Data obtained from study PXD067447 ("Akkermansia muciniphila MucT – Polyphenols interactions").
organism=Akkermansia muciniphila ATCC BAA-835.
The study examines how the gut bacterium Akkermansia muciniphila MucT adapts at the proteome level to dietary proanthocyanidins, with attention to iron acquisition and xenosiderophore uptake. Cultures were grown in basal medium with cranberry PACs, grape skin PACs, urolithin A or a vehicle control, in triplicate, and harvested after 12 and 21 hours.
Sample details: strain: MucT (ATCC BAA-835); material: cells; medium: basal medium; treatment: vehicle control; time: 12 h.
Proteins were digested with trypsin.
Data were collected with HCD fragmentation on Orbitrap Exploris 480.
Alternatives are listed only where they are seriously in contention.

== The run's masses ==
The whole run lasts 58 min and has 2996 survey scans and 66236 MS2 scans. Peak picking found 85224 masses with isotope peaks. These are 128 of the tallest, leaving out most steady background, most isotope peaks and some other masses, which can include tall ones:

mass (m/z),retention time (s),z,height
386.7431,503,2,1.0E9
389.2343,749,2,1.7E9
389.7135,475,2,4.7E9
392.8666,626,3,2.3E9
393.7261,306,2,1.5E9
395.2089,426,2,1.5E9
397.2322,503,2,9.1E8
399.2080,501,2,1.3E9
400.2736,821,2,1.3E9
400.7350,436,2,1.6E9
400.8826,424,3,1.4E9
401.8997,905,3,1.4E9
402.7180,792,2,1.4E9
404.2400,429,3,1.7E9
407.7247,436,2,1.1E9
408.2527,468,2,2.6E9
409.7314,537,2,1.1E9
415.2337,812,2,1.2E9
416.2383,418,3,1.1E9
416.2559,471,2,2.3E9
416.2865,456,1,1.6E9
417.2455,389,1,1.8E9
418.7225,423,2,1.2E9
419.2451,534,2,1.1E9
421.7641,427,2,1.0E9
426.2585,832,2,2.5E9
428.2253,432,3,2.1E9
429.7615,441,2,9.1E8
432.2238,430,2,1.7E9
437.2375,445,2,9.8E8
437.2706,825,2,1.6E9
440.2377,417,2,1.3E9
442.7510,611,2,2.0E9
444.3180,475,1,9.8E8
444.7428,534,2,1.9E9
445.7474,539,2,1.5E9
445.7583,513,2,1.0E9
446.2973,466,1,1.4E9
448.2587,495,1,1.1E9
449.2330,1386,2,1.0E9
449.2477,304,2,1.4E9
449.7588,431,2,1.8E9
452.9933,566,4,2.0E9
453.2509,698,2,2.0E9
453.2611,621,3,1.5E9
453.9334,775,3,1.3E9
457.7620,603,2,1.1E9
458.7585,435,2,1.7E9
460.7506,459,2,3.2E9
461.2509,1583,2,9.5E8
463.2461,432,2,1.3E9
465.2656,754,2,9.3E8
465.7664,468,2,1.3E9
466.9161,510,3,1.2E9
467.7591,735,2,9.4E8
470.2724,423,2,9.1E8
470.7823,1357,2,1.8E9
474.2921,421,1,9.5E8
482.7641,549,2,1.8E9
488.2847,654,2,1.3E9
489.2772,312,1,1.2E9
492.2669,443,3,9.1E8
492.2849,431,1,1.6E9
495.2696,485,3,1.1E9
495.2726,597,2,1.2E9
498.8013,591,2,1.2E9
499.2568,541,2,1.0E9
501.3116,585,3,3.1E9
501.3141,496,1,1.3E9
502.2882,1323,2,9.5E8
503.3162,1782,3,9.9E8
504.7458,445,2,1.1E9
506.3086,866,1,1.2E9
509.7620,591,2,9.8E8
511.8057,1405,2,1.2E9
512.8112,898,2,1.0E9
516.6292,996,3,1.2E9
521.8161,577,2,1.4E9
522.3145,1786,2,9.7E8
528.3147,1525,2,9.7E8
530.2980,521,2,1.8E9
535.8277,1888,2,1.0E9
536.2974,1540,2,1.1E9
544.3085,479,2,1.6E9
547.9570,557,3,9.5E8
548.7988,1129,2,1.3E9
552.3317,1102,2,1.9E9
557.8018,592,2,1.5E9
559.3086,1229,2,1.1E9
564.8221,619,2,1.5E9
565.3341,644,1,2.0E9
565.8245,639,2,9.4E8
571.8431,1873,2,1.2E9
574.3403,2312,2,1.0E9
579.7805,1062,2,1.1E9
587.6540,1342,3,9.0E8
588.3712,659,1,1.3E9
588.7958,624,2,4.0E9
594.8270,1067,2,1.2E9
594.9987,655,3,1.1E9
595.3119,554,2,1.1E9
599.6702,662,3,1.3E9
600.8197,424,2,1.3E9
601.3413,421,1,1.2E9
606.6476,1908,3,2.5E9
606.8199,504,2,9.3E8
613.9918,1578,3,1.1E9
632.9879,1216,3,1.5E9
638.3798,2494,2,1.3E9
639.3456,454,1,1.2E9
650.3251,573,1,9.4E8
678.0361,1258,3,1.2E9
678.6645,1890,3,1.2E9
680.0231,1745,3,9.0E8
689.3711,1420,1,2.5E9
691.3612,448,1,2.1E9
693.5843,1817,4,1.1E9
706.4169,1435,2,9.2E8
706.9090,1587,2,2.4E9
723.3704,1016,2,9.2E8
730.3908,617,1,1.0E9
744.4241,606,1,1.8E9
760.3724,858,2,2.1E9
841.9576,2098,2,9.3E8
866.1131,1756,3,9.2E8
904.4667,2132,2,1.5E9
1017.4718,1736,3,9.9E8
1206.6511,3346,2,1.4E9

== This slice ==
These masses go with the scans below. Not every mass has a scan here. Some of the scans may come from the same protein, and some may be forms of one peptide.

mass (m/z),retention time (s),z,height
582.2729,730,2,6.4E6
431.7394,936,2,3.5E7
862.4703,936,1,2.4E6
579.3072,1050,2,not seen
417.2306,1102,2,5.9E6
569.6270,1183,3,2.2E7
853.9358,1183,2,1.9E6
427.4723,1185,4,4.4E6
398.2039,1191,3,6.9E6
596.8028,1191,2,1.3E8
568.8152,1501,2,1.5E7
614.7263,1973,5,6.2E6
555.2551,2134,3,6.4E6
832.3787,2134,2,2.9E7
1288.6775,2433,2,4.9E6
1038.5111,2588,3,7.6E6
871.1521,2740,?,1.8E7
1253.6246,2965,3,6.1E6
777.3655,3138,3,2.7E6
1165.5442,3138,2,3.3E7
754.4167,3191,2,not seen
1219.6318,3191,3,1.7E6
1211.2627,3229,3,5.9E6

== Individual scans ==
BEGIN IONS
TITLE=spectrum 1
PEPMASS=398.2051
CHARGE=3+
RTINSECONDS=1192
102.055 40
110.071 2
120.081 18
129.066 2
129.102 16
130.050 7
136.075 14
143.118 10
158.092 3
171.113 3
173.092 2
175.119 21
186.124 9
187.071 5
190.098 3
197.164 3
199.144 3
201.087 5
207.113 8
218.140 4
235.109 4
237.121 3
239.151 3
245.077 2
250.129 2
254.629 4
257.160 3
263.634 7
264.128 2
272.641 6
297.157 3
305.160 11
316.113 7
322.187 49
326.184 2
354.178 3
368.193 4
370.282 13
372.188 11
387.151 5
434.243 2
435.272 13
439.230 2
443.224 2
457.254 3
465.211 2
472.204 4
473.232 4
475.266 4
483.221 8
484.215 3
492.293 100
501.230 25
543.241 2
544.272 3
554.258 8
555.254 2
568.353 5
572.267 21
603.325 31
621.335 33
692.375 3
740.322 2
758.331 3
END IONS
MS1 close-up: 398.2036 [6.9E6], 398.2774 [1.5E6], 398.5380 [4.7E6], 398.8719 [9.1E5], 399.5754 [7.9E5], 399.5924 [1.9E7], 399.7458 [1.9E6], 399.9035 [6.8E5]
Fragment annotation:
mz,ion
102.055,Imm-E
120.081,b3-H2O²⁺
143.118,GL-CO internal
158.092,y1-NH3
171.113,GL internal
173.092,EA-CO internal
175.119,y1
186.124,b2
187.071,AD internal
201.087,EA internal
218.140,y3²⁺
239.151,b3-H2O
245.077,DE internal
257.160,b3
305.160,y2-NH3
316.113,ADE internal
322.187,y2
354.178,b4-H2O
372.188,b4
387.151,ADEA internal
435.272,y3
473.232,a5
475.266,y4-NH3
483.221,b5-H2O
492.293,y4
501.230,b5
544.272,a6
554.258,b6-H2O
572.267,b6
603.325,y5-H2O
621.335,y5
692.375,y6
740.322,b8-H2O
758.331,b8
Peptide call: GKADEAEGLFR (99%)
From: Ancillary SecYEG translocon subunit/Cell division coordinator CpoB TPR domain-containing protein (Amuc_1056, B2UQZ7)

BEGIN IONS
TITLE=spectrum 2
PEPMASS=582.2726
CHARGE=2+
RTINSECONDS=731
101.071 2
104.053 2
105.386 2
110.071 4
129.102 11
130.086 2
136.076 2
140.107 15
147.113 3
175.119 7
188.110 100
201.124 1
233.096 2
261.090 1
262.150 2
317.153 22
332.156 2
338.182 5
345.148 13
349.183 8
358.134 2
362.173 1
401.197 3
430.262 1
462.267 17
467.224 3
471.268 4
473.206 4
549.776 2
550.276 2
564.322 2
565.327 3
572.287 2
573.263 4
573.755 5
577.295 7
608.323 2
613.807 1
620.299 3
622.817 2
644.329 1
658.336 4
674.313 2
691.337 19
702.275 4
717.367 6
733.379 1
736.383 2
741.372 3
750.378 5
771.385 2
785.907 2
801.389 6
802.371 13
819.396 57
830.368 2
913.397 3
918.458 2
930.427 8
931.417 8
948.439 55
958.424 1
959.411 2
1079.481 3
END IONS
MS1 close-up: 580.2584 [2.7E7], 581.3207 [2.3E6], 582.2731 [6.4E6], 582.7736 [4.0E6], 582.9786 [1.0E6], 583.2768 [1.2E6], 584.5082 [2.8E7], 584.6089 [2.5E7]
Fragment annotation: -
Peptide call: not identified

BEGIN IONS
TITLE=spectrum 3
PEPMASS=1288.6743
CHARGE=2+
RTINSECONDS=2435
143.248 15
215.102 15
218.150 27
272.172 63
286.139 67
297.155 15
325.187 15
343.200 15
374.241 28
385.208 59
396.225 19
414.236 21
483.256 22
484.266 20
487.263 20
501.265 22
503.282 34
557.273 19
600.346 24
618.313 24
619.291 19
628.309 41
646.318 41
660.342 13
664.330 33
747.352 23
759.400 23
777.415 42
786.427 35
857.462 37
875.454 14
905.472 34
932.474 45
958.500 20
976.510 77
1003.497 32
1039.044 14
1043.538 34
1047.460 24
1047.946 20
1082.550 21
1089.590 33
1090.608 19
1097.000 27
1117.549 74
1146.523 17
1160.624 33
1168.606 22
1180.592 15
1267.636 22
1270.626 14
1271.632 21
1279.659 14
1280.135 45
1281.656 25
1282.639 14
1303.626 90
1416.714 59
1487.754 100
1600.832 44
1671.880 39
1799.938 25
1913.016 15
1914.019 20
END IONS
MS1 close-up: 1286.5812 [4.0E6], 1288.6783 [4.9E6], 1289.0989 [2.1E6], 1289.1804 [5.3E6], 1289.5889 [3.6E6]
Fragment annotation:
mz,ion
218.150,y2
325.187,b4-H2O
343.200,b4
374.241,y4
396.225,b5-H2O
414.236,b5
483.256,b6-H2O
501.265,b6
503.282,y5
618.313,y6
646.318,b7-H2O
664.330,b7
747.352,y7
759.400,b8-H2O
777.415,b8
875.454,y8
905.472,b9
932.474,y9
958.500,b10-H2O
976.510,b10
1003.497,y10
1089.590,b11
1117.549,y11
1160.624,b12
1279.659,p-H2O²⁺
1303.626,y12
1416.714,y13
1487.754,y14
1600.832,y15
1671.880,y16
1799.938,y17
1913.016,y18
1914.019,y18 iso1
Peptide call: AAVTASYLQAIALWNAGKEDEGVAK (99%)
From: Ancillary SecYEG translocon subunit/Cell division coordinator CpoB TPR domain-containing protein (Amuc_1056, B2UQZ7)
Probably mixed in: DVAVVGCSTDSEFSHWAWINTPR [z=2] - b2 215.102, y2 272.172, b3 286.139, b4 385.208, y4 487.263, y5 600.346, y6 786.427, y7 857.462, y8 1043.538, y10 1267.636

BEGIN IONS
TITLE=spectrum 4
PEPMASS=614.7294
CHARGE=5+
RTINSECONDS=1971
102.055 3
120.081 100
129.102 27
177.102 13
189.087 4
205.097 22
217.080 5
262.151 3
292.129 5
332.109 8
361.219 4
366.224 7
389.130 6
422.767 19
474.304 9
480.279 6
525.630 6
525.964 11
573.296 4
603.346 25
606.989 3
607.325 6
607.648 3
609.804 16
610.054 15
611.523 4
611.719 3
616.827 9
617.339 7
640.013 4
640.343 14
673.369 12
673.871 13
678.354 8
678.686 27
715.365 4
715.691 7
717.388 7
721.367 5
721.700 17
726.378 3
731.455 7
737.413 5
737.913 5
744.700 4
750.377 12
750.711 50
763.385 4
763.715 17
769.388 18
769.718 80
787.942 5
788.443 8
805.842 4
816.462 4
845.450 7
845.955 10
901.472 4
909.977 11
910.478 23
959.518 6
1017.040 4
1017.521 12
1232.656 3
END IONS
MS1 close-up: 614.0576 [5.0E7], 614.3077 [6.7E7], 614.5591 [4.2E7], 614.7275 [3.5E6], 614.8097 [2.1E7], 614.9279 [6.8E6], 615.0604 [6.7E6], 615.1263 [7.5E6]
Fragment annotation: -
Peptide call: unassigned
Seems to contain ions of: FGSEDVEDTKLSADDLKELVSR [z=4] - b2 205.097, y2 262.151, b3 292.129, y3 361.219, y4 474.304, y5 603.346, y11 1232.656

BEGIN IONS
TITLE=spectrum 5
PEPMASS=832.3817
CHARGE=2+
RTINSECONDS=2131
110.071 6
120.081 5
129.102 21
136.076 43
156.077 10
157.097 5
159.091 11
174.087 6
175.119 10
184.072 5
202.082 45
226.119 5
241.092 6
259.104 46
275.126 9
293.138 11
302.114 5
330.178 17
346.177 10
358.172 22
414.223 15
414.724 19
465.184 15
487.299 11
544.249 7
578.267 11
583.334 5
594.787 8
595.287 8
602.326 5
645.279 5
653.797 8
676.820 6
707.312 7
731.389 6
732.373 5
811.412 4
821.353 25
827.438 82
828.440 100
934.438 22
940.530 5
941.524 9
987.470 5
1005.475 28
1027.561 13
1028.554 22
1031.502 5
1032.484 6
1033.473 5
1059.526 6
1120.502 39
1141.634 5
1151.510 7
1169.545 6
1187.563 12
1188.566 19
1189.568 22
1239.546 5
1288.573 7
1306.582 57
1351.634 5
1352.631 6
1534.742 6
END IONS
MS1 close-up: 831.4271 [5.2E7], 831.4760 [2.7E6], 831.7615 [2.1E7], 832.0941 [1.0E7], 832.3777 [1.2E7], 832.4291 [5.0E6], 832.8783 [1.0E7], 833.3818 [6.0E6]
Fragment annotation:
mz,ion
110.071,Imm-H
129.102,GV-CO internal
156.077,y1
157.097,GV internal
159.091,Imm-W
174.087,a2
184.072,b2-H2O
202.082,b2
241.092,b3-H2O
259.104,b3
275.126,y2-H2O
293.138,y2
302.114,WD internal
330.178,a4
358.172,b4
465.184,y4
544.249,b5
578.267,y5
645.279,y11-NH3²⁺
653.797,y11²⁺
707.312,y6
821.353,y7
934.438,y8
987.470,y9-H2O
1005.475,y9
1120.502,y10
1288.573,y11-H2O
1306.582,y11
Peptide call: NSGVWDALNELGDHH (99%)
From: DUF177 domain-containing protein (Amuc_0267, B2UMG1)

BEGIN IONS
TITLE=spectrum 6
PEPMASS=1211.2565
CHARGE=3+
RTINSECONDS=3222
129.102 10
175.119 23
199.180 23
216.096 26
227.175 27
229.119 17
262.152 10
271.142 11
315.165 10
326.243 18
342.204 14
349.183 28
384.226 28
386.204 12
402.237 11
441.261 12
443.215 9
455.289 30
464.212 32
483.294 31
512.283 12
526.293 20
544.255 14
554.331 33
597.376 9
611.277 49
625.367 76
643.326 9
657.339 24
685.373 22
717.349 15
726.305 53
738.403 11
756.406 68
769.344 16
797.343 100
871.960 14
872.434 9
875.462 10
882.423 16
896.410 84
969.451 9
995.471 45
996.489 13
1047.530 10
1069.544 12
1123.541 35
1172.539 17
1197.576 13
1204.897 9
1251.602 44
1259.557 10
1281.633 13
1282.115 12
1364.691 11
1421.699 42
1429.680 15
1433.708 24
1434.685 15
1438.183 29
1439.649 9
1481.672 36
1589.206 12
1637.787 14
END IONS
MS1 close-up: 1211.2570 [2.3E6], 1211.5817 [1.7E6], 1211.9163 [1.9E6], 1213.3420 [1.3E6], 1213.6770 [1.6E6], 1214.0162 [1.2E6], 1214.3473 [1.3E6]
Fragment annotation:
mz,ion
175.119,y1
229.119,LD internal
262.152,y2
271.142,b4
349.183,y3
384.226,b5
464.212,y4
483.294,b6
554.331,b7
597.376,a8
611.277,y5
625.367,b8
726.305,y6
738.403,b9-H2O
756.406,b9
797.343,y7
896.410,y8
995.471,y9
1069.544,b12
1123.541,y10
1197.576,y22²⁺
1251.602,y11
1281.633,y24²⁺
1364.691,y12
1421.699,y13
1429.680,y27-NH3²⁺
1438.183,y27²⁺
Peptide call: AGAALVAAMPESPATGEISLDEQGLQQVVADFDSSR at M+1 (98%)
From: Ancillary SecYEG translocon subunit/Cell division coordinator CpoB TPR domain-containing protein (Amuc_1056, B2UQZ7)

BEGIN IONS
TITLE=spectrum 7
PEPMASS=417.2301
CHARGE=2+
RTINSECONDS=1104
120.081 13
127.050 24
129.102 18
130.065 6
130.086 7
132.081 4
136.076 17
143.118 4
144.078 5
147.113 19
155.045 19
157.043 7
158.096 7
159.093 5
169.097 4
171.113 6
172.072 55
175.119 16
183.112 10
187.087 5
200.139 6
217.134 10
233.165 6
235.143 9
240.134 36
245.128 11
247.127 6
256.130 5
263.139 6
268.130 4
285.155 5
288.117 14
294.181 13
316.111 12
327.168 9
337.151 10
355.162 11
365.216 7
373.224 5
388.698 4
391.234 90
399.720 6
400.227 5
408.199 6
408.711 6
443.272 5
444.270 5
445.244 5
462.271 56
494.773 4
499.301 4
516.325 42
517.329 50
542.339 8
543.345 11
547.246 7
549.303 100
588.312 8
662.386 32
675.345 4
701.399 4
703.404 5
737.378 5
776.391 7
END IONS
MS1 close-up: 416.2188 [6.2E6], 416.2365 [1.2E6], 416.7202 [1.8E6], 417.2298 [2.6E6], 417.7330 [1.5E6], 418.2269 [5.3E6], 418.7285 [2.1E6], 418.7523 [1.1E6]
Fragment annotation:
mz,ion
120.081,Imm-F
129.102,y1-H2O
130.086,y1-NH3
144.078,a2
147.113,y1
155.045,b2-NH3
169.097,AP internal
172.072,b2
217.134,PF-CO internal
245.128,PF internal
256.130,SAP internal
268.130,b3-NH3
285.155,b3
294.181,y2
355.162,b4-NH3
373.224,y3-H2O
391.234,y3
445.244,y4-NH3
462.271,y4
549.303,y5
662.386,y6
Peptide call: GNISAPFK (99%)
From: DUF177 domain-containing protein (Amuc_0267, B2UMG1)

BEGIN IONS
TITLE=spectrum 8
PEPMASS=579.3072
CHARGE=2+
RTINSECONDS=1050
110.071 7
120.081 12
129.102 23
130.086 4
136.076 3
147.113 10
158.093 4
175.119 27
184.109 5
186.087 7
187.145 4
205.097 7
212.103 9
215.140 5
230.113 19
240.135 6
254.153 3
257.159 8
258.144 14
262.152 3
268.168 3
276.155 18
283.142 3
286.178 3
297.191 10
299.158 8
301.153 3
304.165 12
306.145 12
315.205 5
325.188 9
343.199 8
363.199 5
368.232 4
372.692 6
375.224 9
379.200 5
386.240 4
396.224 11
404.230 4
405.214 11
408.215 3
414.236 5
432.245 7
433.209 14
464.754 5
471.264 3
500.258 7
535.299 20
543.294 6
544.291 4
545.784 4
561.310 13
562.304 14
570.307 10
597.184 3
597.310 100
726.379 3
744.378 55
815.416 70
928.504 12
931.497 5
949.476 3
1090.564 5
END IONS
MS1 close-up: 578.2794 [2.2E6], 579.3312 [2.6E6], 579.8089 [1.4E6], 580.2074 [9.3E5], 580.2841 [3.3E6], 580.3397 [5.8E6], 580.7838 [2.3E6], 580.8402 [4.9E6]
Fragment annotation:
mz,ion
110.071,Imm-H
120.081,Imm-F
158.093,y1-NH3
175.119,y1
187.145,TL-CO internal
212.103,b3-H2O
215.140,TL internal
230.113,b3
262.152,y2
268.168,TLA-H2O internal
286.178,TLA internal
299.158,y5²⁺
315.205,a4
325.188,b4-H2O
343.199,b4
363.199,y3
372.692,y6²⁺
386.240,a5
396.224,b5-H2O
408.215,y7²⁺
414.236,b5
464.754,y8²⁺
500.258,y4
543.294,b6-H2O
561.310,b6
570.307,p-H2O²⁺
597.310,y5
726.379,y6-H2O
744.378,y6
815.416,y7
928.504,y8
Peptide call: AGTLAFPHTSR (99%)
From: CBM6 domain-containing protein (Amuc_1437, B2UKY6)

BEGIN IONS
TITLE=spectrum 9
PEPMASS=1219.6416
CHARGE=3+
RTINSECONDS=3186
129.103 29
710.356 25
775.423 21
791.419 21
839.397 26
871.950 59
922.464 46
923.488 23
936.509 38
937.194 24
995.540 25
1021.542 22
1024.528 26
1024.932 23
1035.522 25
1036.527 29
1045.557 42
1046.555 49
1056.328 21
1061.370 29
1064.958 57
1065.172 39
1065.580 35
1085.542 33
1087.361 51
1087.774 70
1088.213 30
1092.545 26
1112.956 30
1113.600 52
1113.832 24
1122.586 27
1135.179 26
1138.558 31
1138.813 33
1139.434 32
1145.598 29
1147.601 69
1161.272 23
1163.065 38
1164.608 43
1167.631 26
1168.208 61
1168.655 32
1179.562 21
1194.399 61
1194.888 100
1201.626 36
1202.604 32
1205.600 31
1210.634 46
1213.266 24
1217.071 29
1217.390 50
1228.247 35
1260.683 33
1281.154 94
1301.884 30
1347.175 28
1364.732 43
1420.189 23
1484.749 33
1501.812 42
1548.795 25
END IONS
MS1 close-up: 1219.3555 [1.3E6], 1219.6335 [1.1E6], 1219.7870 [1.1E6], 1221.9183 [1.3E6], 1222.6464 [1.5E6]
Fragment annotation: -
Peptide call: no reliable match

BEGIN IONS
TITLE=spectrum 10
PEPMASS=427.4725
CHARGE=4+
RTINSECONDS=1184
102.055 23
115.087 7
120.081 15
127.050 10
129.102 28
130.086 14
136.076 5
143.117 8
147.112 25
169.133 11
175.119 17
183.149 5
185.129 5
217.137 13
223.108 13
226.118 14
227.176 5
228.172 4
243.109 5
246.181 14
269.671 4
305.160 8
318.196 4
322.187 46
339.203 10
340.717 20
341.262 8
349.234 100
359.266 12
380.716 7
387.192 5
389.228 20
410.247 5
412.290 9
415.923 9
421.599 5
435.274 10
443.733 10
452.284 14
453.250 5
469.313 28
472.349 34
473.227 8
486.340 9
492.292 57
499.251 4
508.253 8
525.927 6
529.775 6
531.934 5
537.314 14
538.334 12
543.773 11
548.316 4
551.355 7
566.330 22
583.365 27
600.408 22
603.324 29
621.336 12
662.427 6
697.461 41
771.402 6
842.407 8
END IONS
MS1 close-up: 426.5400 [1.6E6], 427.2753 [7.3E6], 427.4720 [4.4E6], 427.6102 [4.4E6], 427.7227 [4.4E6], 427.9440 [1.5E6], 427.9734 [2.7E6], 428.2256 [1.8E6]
Against scan 1, the neutral mass is about 514.27 Da heavier. Recurring here: scan 1's y1, y2, y3, y4 and y5.
Fragment annotation:
mz,ion
102.055,Imm-E
120.081,Imm-F
175.119,y1
217.137,a2
305.160,y2-NH3
322.187,y2
435.274,y3
443.733,b8²⁺
492.292,y4
499.251,b9-H2O²⁺
508.253,b9²⁺
531.934,y14³⁺
543.773,b10²⁺
603.324,y5-H2O
621.336,y5
Peptide call: LMNRGKADEAEGLFR (99%)
From: Ancillary SecYEG translocon subunit/Cell division coordinator CpoB TPR domain-containing protein (Amuc_1056, B2UQZ7)
Probably mixed in: KVIAGNPQLLVK [z=3] - y1 147.112, b2 228.172, y2 246.181, y3 359.266, b4 412.290, b5 469.313, y4 472.349, y5 600.408, y6 697.461

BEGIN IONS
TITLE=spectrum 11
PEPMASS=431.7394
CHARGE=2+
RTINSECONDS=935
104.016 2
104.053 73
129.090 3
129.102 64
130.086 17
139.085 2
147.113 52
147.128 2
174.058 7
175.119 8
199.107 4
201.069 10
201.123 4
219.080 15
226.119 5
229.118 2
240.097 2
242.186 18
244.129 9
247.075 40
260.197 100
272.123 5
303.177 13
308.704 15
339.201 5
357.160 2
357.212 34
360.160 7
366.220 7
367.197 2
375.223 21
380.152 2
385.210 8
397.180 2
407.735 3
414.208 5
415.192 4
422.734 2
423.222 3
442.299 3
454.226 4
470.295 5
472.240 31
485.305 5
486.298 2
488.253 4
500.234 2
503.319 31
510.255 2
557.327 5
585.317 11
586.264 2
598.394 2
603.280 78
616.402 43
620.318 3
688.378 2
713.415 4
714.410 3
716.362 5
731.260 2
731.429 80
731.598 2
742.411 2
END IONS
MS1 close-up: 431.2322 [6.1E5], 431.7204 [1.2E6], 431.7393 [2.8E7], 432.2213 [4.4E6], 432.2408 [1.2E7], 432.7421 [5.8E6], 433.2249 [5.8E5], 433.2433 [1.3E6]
Fragment annotation:
mz,ion
104.053,Imm-M
129.102,y1-H2O
130.086,y1-NH3
147.113,y1
201.123,DI-CO internal
219.080,a2
229.118,DI internal
242.186,y2-H2O
244.129,KD internal
247.075,b2
260.197,y2
308.704,y5²⁺
357.212,y3-H2O
360.160,b3
366.220,y6²⁺
375.223,y3
422.734,p-H2O²⁺
423.222,p-NH3²⁺
470.295,IKDI internal
472.240,DIKD internal
485.305,y4-H2O
488.253,b4
503.319,y4
598.394,y5-H2O
603.280,b5
616.402,y5
713.415,y6-H2O
714.410,y6-NH3
716.362,b6
731.429,y6
Peptide call: MDIKDIK (99%)
From: Ancillary SecYEG translocon subunit/Cell division coordinator CpoB TPR domain-containing protein (Amuc_1056, B2UQZ7)

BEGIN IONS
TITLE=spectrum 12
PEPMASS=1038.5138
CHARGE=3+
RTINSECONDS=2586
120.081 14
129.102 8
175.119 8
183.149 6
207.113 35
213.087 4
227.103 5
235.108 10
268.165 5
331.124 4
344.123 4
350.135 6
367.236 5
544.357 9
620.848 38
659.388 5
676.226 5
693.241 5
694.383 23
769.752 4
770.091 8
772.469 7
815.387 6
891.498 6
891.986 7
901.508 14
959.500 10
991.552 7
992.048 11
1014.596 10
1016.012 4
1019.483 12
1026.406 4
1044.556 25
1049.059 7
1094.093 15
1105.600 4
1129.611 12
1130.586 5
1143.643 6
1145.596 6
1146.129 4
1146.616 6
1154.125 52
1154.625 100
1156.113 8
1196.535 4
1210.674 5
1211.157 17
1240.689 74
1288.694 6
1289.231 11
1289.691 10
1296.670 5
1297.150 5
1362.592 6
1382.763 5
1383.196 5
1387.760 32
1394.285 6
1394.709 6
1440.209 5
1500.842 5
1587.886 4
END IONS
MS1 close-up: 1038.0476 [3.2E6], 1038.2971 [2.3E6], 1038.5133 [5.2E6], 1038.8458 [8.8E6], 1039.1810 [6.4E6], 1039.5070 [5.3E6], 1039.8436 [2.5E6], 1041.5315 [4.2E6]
Fragment annotation: -
Peptide call: unidentified

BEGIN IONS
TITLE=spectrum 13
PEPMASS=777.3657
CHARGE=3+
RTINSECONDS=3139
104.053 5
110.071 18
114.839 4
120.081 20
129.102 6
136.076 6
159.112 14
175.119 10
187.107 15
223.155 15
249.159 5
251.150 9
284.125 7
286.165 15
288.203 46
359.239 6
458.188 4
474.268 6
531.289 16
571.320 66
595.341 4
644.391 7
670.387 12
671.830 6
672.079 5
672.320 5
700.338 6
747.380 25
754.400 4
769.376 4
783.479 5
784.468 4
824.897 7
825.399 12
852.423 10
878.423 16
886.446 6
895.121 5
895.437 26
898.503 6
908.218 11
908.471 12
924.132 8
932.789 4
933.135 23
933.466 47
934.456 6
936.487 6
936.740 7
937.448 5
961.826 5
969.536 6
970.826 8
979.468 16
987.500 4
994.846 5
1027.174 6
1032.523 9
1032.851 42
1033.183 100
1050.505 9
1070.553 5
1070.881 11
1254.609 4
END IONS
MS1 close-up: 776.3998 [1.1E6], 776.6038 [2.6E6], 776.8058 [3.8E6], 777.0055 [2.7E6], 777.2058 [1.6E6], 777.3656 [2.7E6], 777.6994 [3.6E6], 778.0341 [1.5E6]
Fragment annotation:
mz,ion
104.053,Imm-M
120.081,Imm-F
159.112,a2
175.119,y1
187.107,b2
359.239,y3
474.268,y4
531.289,y5
747.380,y7
878.423,y8
979.468,y9
1050.505,y10
Peptide call: SVVDAGDPTFSGFATMCLGDIAR (90%)
From: Ancillary SecYEG translocon subunit/Cell division coordinator CpoB TPR domain-containing protein (Amuc_1056, B2UQZ7)
Probably mixed in: HIGPQGEERREMLDSLGYRTLDELIADIVPADIR [z=5] - b2 251.150, y2 288.203, y5 571.320, y6 670.387, y8 898.503, y9 969.536

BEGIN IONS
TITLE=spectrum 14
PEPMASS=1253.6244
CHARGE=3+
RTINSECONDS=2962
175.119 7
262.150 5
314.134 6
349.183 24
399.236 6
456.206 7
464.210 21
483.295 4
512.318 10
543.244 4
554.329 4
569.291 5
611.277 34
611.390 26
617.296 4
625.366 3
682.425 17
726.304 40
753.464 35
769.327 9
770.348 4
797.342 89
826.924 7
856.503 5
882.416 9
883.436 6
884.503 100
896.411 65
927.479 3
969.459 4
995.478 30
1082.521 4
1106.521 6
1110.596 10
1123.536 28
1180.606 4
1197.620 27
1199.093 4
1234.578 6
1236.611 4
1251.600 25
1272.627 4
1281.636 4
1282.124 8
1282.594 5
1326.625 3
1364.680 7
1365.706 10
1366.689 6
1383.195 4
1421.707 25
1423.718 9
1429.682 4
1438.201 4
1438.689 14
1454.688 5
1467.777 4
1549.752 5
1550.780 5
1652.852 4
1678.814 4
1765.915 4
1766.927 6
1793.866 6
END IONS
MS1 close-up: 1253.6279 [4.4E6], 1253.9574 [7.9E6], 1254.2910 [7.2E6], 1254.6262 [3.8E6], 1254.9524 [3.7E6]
Fragment annotation:
mz,ion
175.119,y1
262.150,y2
314.134,PES internal
349.183,y3
399.236,b5
456.206,PATGE internal
464.210,y4
512.318,b6
569.291,PATGEI internal
611.277,y5
611.390,b7
617.296,y11-H2O²⁺
682.425,b8
726.304,y6
753.464,b9
797.342,y7
826.924,b18²⁺
856.503,a10
884.503,b10
896.411,y8
995.478,y9
1106.521,y10-NH3
1110.596,b12
1123.536,y10
1180.606,b13-NH3
1197.620,b13
1234.578,y11-NH3
1251.600,y11
1364.680,y12
1421.707,y13
1423.718,b29-NH3²⁺
1429.682,y27-NH3²⁺
1549.752,y14
1678.814,y15
1765.915,b19
1766.927,b19 iso1
Peptide call: KAGAALVAAMPESPATGEISLDEQGLQQVVADFDSSR (99%)
From: Ancillary SecYEG translocon subunit/Cell division coordinator CpoB TPR domain-containing protein (Amuc_1056, B2UQZ7)

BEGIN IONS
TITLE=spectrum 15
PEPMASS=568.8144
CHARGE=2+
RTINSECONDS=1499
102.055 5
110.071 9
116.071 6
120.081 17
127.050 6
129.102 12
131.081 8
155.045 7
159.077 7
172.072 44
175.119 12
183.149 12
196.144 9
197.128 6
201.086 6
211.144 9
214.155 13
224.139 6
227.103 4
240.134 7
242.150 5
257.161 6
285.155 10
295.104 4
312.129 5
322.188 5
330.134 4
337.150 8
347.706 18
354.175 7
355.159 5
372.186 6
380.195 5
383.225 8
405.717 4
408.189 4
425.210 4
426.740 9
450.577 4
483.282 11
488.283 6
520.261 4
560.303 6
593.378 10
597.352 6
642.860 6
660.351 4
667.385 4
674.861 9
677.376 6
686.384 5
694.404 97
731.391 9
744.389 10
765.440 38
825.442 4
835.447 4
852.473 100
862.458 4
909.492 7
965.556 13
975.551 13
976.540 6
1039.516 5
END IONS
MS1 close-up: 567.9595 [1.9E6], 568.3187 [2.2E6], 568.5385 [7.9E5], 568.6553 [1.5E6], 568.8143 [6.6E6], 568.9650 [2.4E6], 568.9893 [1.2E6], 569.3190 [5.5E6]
Compared with scan 7, this peptide measures about 303.17 Da heavier. The peaks in common include scan 7's b2 and b3. Moved by the same mass: that scan's y2 to 597.352 (y4 here), y3 to 694.404 (y5 here), y4 to 765.440 (y6 here), y5 to 852.473 (y7 here), y6 to 965.556 (y8 here).
Fragment annotation:
mz,ion
120.081,Imm-F
131.081,SA-CO internal
155.045,b2-NH3
159.077,SA internal
172.072,b2
175.119,y1
257.161,a3
285.155,b3
322.188,y2
347.706,y5²⁺
354.175,b4-H2O
355.159,b4-NH3
372.186,b4
383.225,y6²⁺
425.210,b5-H2O
426.740,y7²⁺
483.282,y8²⁺
560.303,p-NH3²⁺
597.352,y4
677.376,y5-NH3
694.404,y5
765.440,y6
835.447,y7-NH3
852.473,y7
965.556,y8
Peptide call: GNISAPFKFR (99%)
From: DUF177 domain-containing protein (Amuc_0267, B2UMG1)

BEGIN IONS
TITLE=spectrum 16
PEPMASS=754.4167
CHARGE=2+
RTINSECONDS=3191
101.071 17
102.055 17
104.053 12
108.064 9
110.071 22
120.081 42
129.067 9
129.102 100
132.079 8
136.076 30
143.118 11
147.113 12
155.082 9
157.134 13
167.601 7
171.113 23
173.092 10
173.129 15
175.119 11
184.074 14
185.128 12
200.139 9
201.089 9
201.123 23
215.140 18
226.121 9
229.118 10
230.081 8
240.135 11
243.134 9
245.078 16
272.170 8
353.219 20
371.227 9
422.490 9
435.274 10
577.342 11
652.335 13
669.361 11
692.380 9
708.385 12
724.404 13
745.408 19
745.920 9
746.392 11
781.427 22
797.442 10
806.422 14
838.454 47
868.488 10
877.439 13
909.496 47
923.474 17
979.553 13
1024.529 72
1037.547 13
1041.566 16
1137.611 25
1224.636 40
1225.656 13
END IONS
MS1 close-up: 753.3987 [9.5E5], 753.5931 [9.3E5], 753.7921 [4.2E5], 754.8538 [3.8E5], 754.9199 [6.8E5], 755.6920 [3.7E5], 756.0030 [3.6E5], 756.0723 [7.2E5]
Fragment annotation:
mz,ion
101.071,AG-CO internal
120.081,Imm-F
129.067,AG internal
143.118,a2
157.134,AL-CO internal
171.113,b2
173.129,LS-CO internal
175.119,y1
185.128,AL internal
201.123,LS internal
229.118,LD internal
353.219,b4-H2O
371.227,b4
435.274,y3
577.342,y5
669.361,y13²⁺
724.404,y6
745.408,p-H2O²⁺
781.427,y7
838.454,y8
909.496,y9
1024.529,y10
1137.611,y11
1224.636,y12
Peptide call: GLLSLDAGGFAALFR (99%)
From: 4Fe-4S ferredoxin-type domain-containing protein (Amuc_0440, B2UNG6)

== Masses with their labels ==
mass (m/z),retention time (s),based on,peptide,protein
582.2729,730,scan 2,no label,-
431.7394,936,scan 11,MDIKDIK,Ancillary SecYEG translocon subunit/Cell division coordinator CpoB TPR domain-containing protein (B2UQZ7)
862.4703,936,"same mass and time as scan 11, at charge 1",MDIKDIK,Ancillary SecYEG translocon subunit/Cell division coordinator CpoB TPR domain-containing protein (B2UQZ7)
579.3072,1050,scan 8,AGTLAFPHTSR,CBM6 domain-containing protein (B2UKY6)
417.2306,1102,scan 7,GNISAPFK,DUF177 domain-containing protein (B2UMG1)
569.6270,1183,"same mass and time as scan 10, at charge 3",LMNRGKADEAEGLFR,Ancillary SecYEG translocon subunit/Cell division coordinator CpoB TPR domain-containing protein (B2UQZ7)
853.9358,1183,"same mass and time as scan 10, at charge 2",LMNRGKADEAEGLFR,Ancillary SecYEG translocon subunit/Cell division coordinator CpoB TPR domain-containing protein (B2UQZ7)
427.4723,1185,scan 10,LMNRGKADEAEGLFR,Ancillary SecYEG translocon subunit/Cell division coordinator CpoB TPR domain-containing protein (B2UQZ7)
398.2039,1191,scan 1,GKADEAEGLFR,Ancillary SecYEG translocon subunit/Cell division coordinator CpoB TPR domain-containing protein (B2UQZ7)
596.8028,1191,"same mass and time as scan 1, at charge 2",GKADEAEGLFR,Ancillary SecYEG translocon subunit/Cell division coordinator CpoB TPR domain-containing protein (B2UQZ7)
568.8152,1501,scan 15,GNISAPFKFR,DUF177 domain-containing protein (B2UMG1)
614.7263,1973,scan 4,no label,-
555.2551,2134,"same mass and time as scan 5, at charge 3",NSGVWDALNELGDHH,DUF177 domain-containing protein (B2UMG1)
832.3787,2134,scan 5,NSGVWDALNELGDHH,DUF177 domain-containing protein (B2UMG1)
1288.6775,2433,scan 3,AAVTASYLQAIALWNAGKEDEGVAK,Ancillary SecYEG translocon subunit/Cell division coordinator CpoB TPR domain-containing protein (B2UQZ7)
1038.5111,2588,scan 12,no label,-
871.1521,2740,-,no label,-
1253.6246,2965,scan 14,KAGAALVAAMPESPATGEISLDEQGLQQVVADFDSSR,Ancillary SecYEG translocon subunit/Cell division coordinator CpoB TPR domain-containing protein (B2UQZ7)
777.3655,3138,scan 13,SVVDAGDPTFSGFATMCLGDIAR,Ancillary SecYEG translocon subunit/Cell division coordinator CpoB TPR domain-containing protein (B2UQZ7)
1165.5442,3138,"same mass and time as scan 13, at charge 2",SVVDAGDPTFSGFATMCLGDIAR,Ancillary SecYEG translocon subunit/Cell division coordinator CpoB TPR domain-containing protein (B2UQZ7)
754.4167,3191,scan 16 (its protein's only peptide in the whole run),GLLSLDAGGFAALFR,4Fe-4S ferredoxin-type domain-containing protein (B2UNG6) (rests on one peptide)
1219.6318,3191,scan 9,no label,-
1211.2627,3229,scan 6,AGAALVAAMPESPATGEISLDEQGLQQVVADFDSSR at M+1,Ancillary SecYEG translocon subunit/Cell division coordinator CpoB TPR domain-containing protein (B2UQZ7)

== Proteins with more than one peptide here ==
- Scans 1, 3, 6, 10, 11, 13 and 14: 7 peptides of Ancillary SecYEG translocon subunit/Cell division coordinator CpoB TPR domain-containing protein (Amuc_1056, B2UQZ7). These scans cover residues 1-7, 69-130 and 155-192 of its 245 residues.
- Scans 5, 7 and 15: 3 peptides of DUF177 domain-containing protein (Amuc_0267, B2UMG1). These scans cover residues 57-66 and 149-163 of its 163 residues.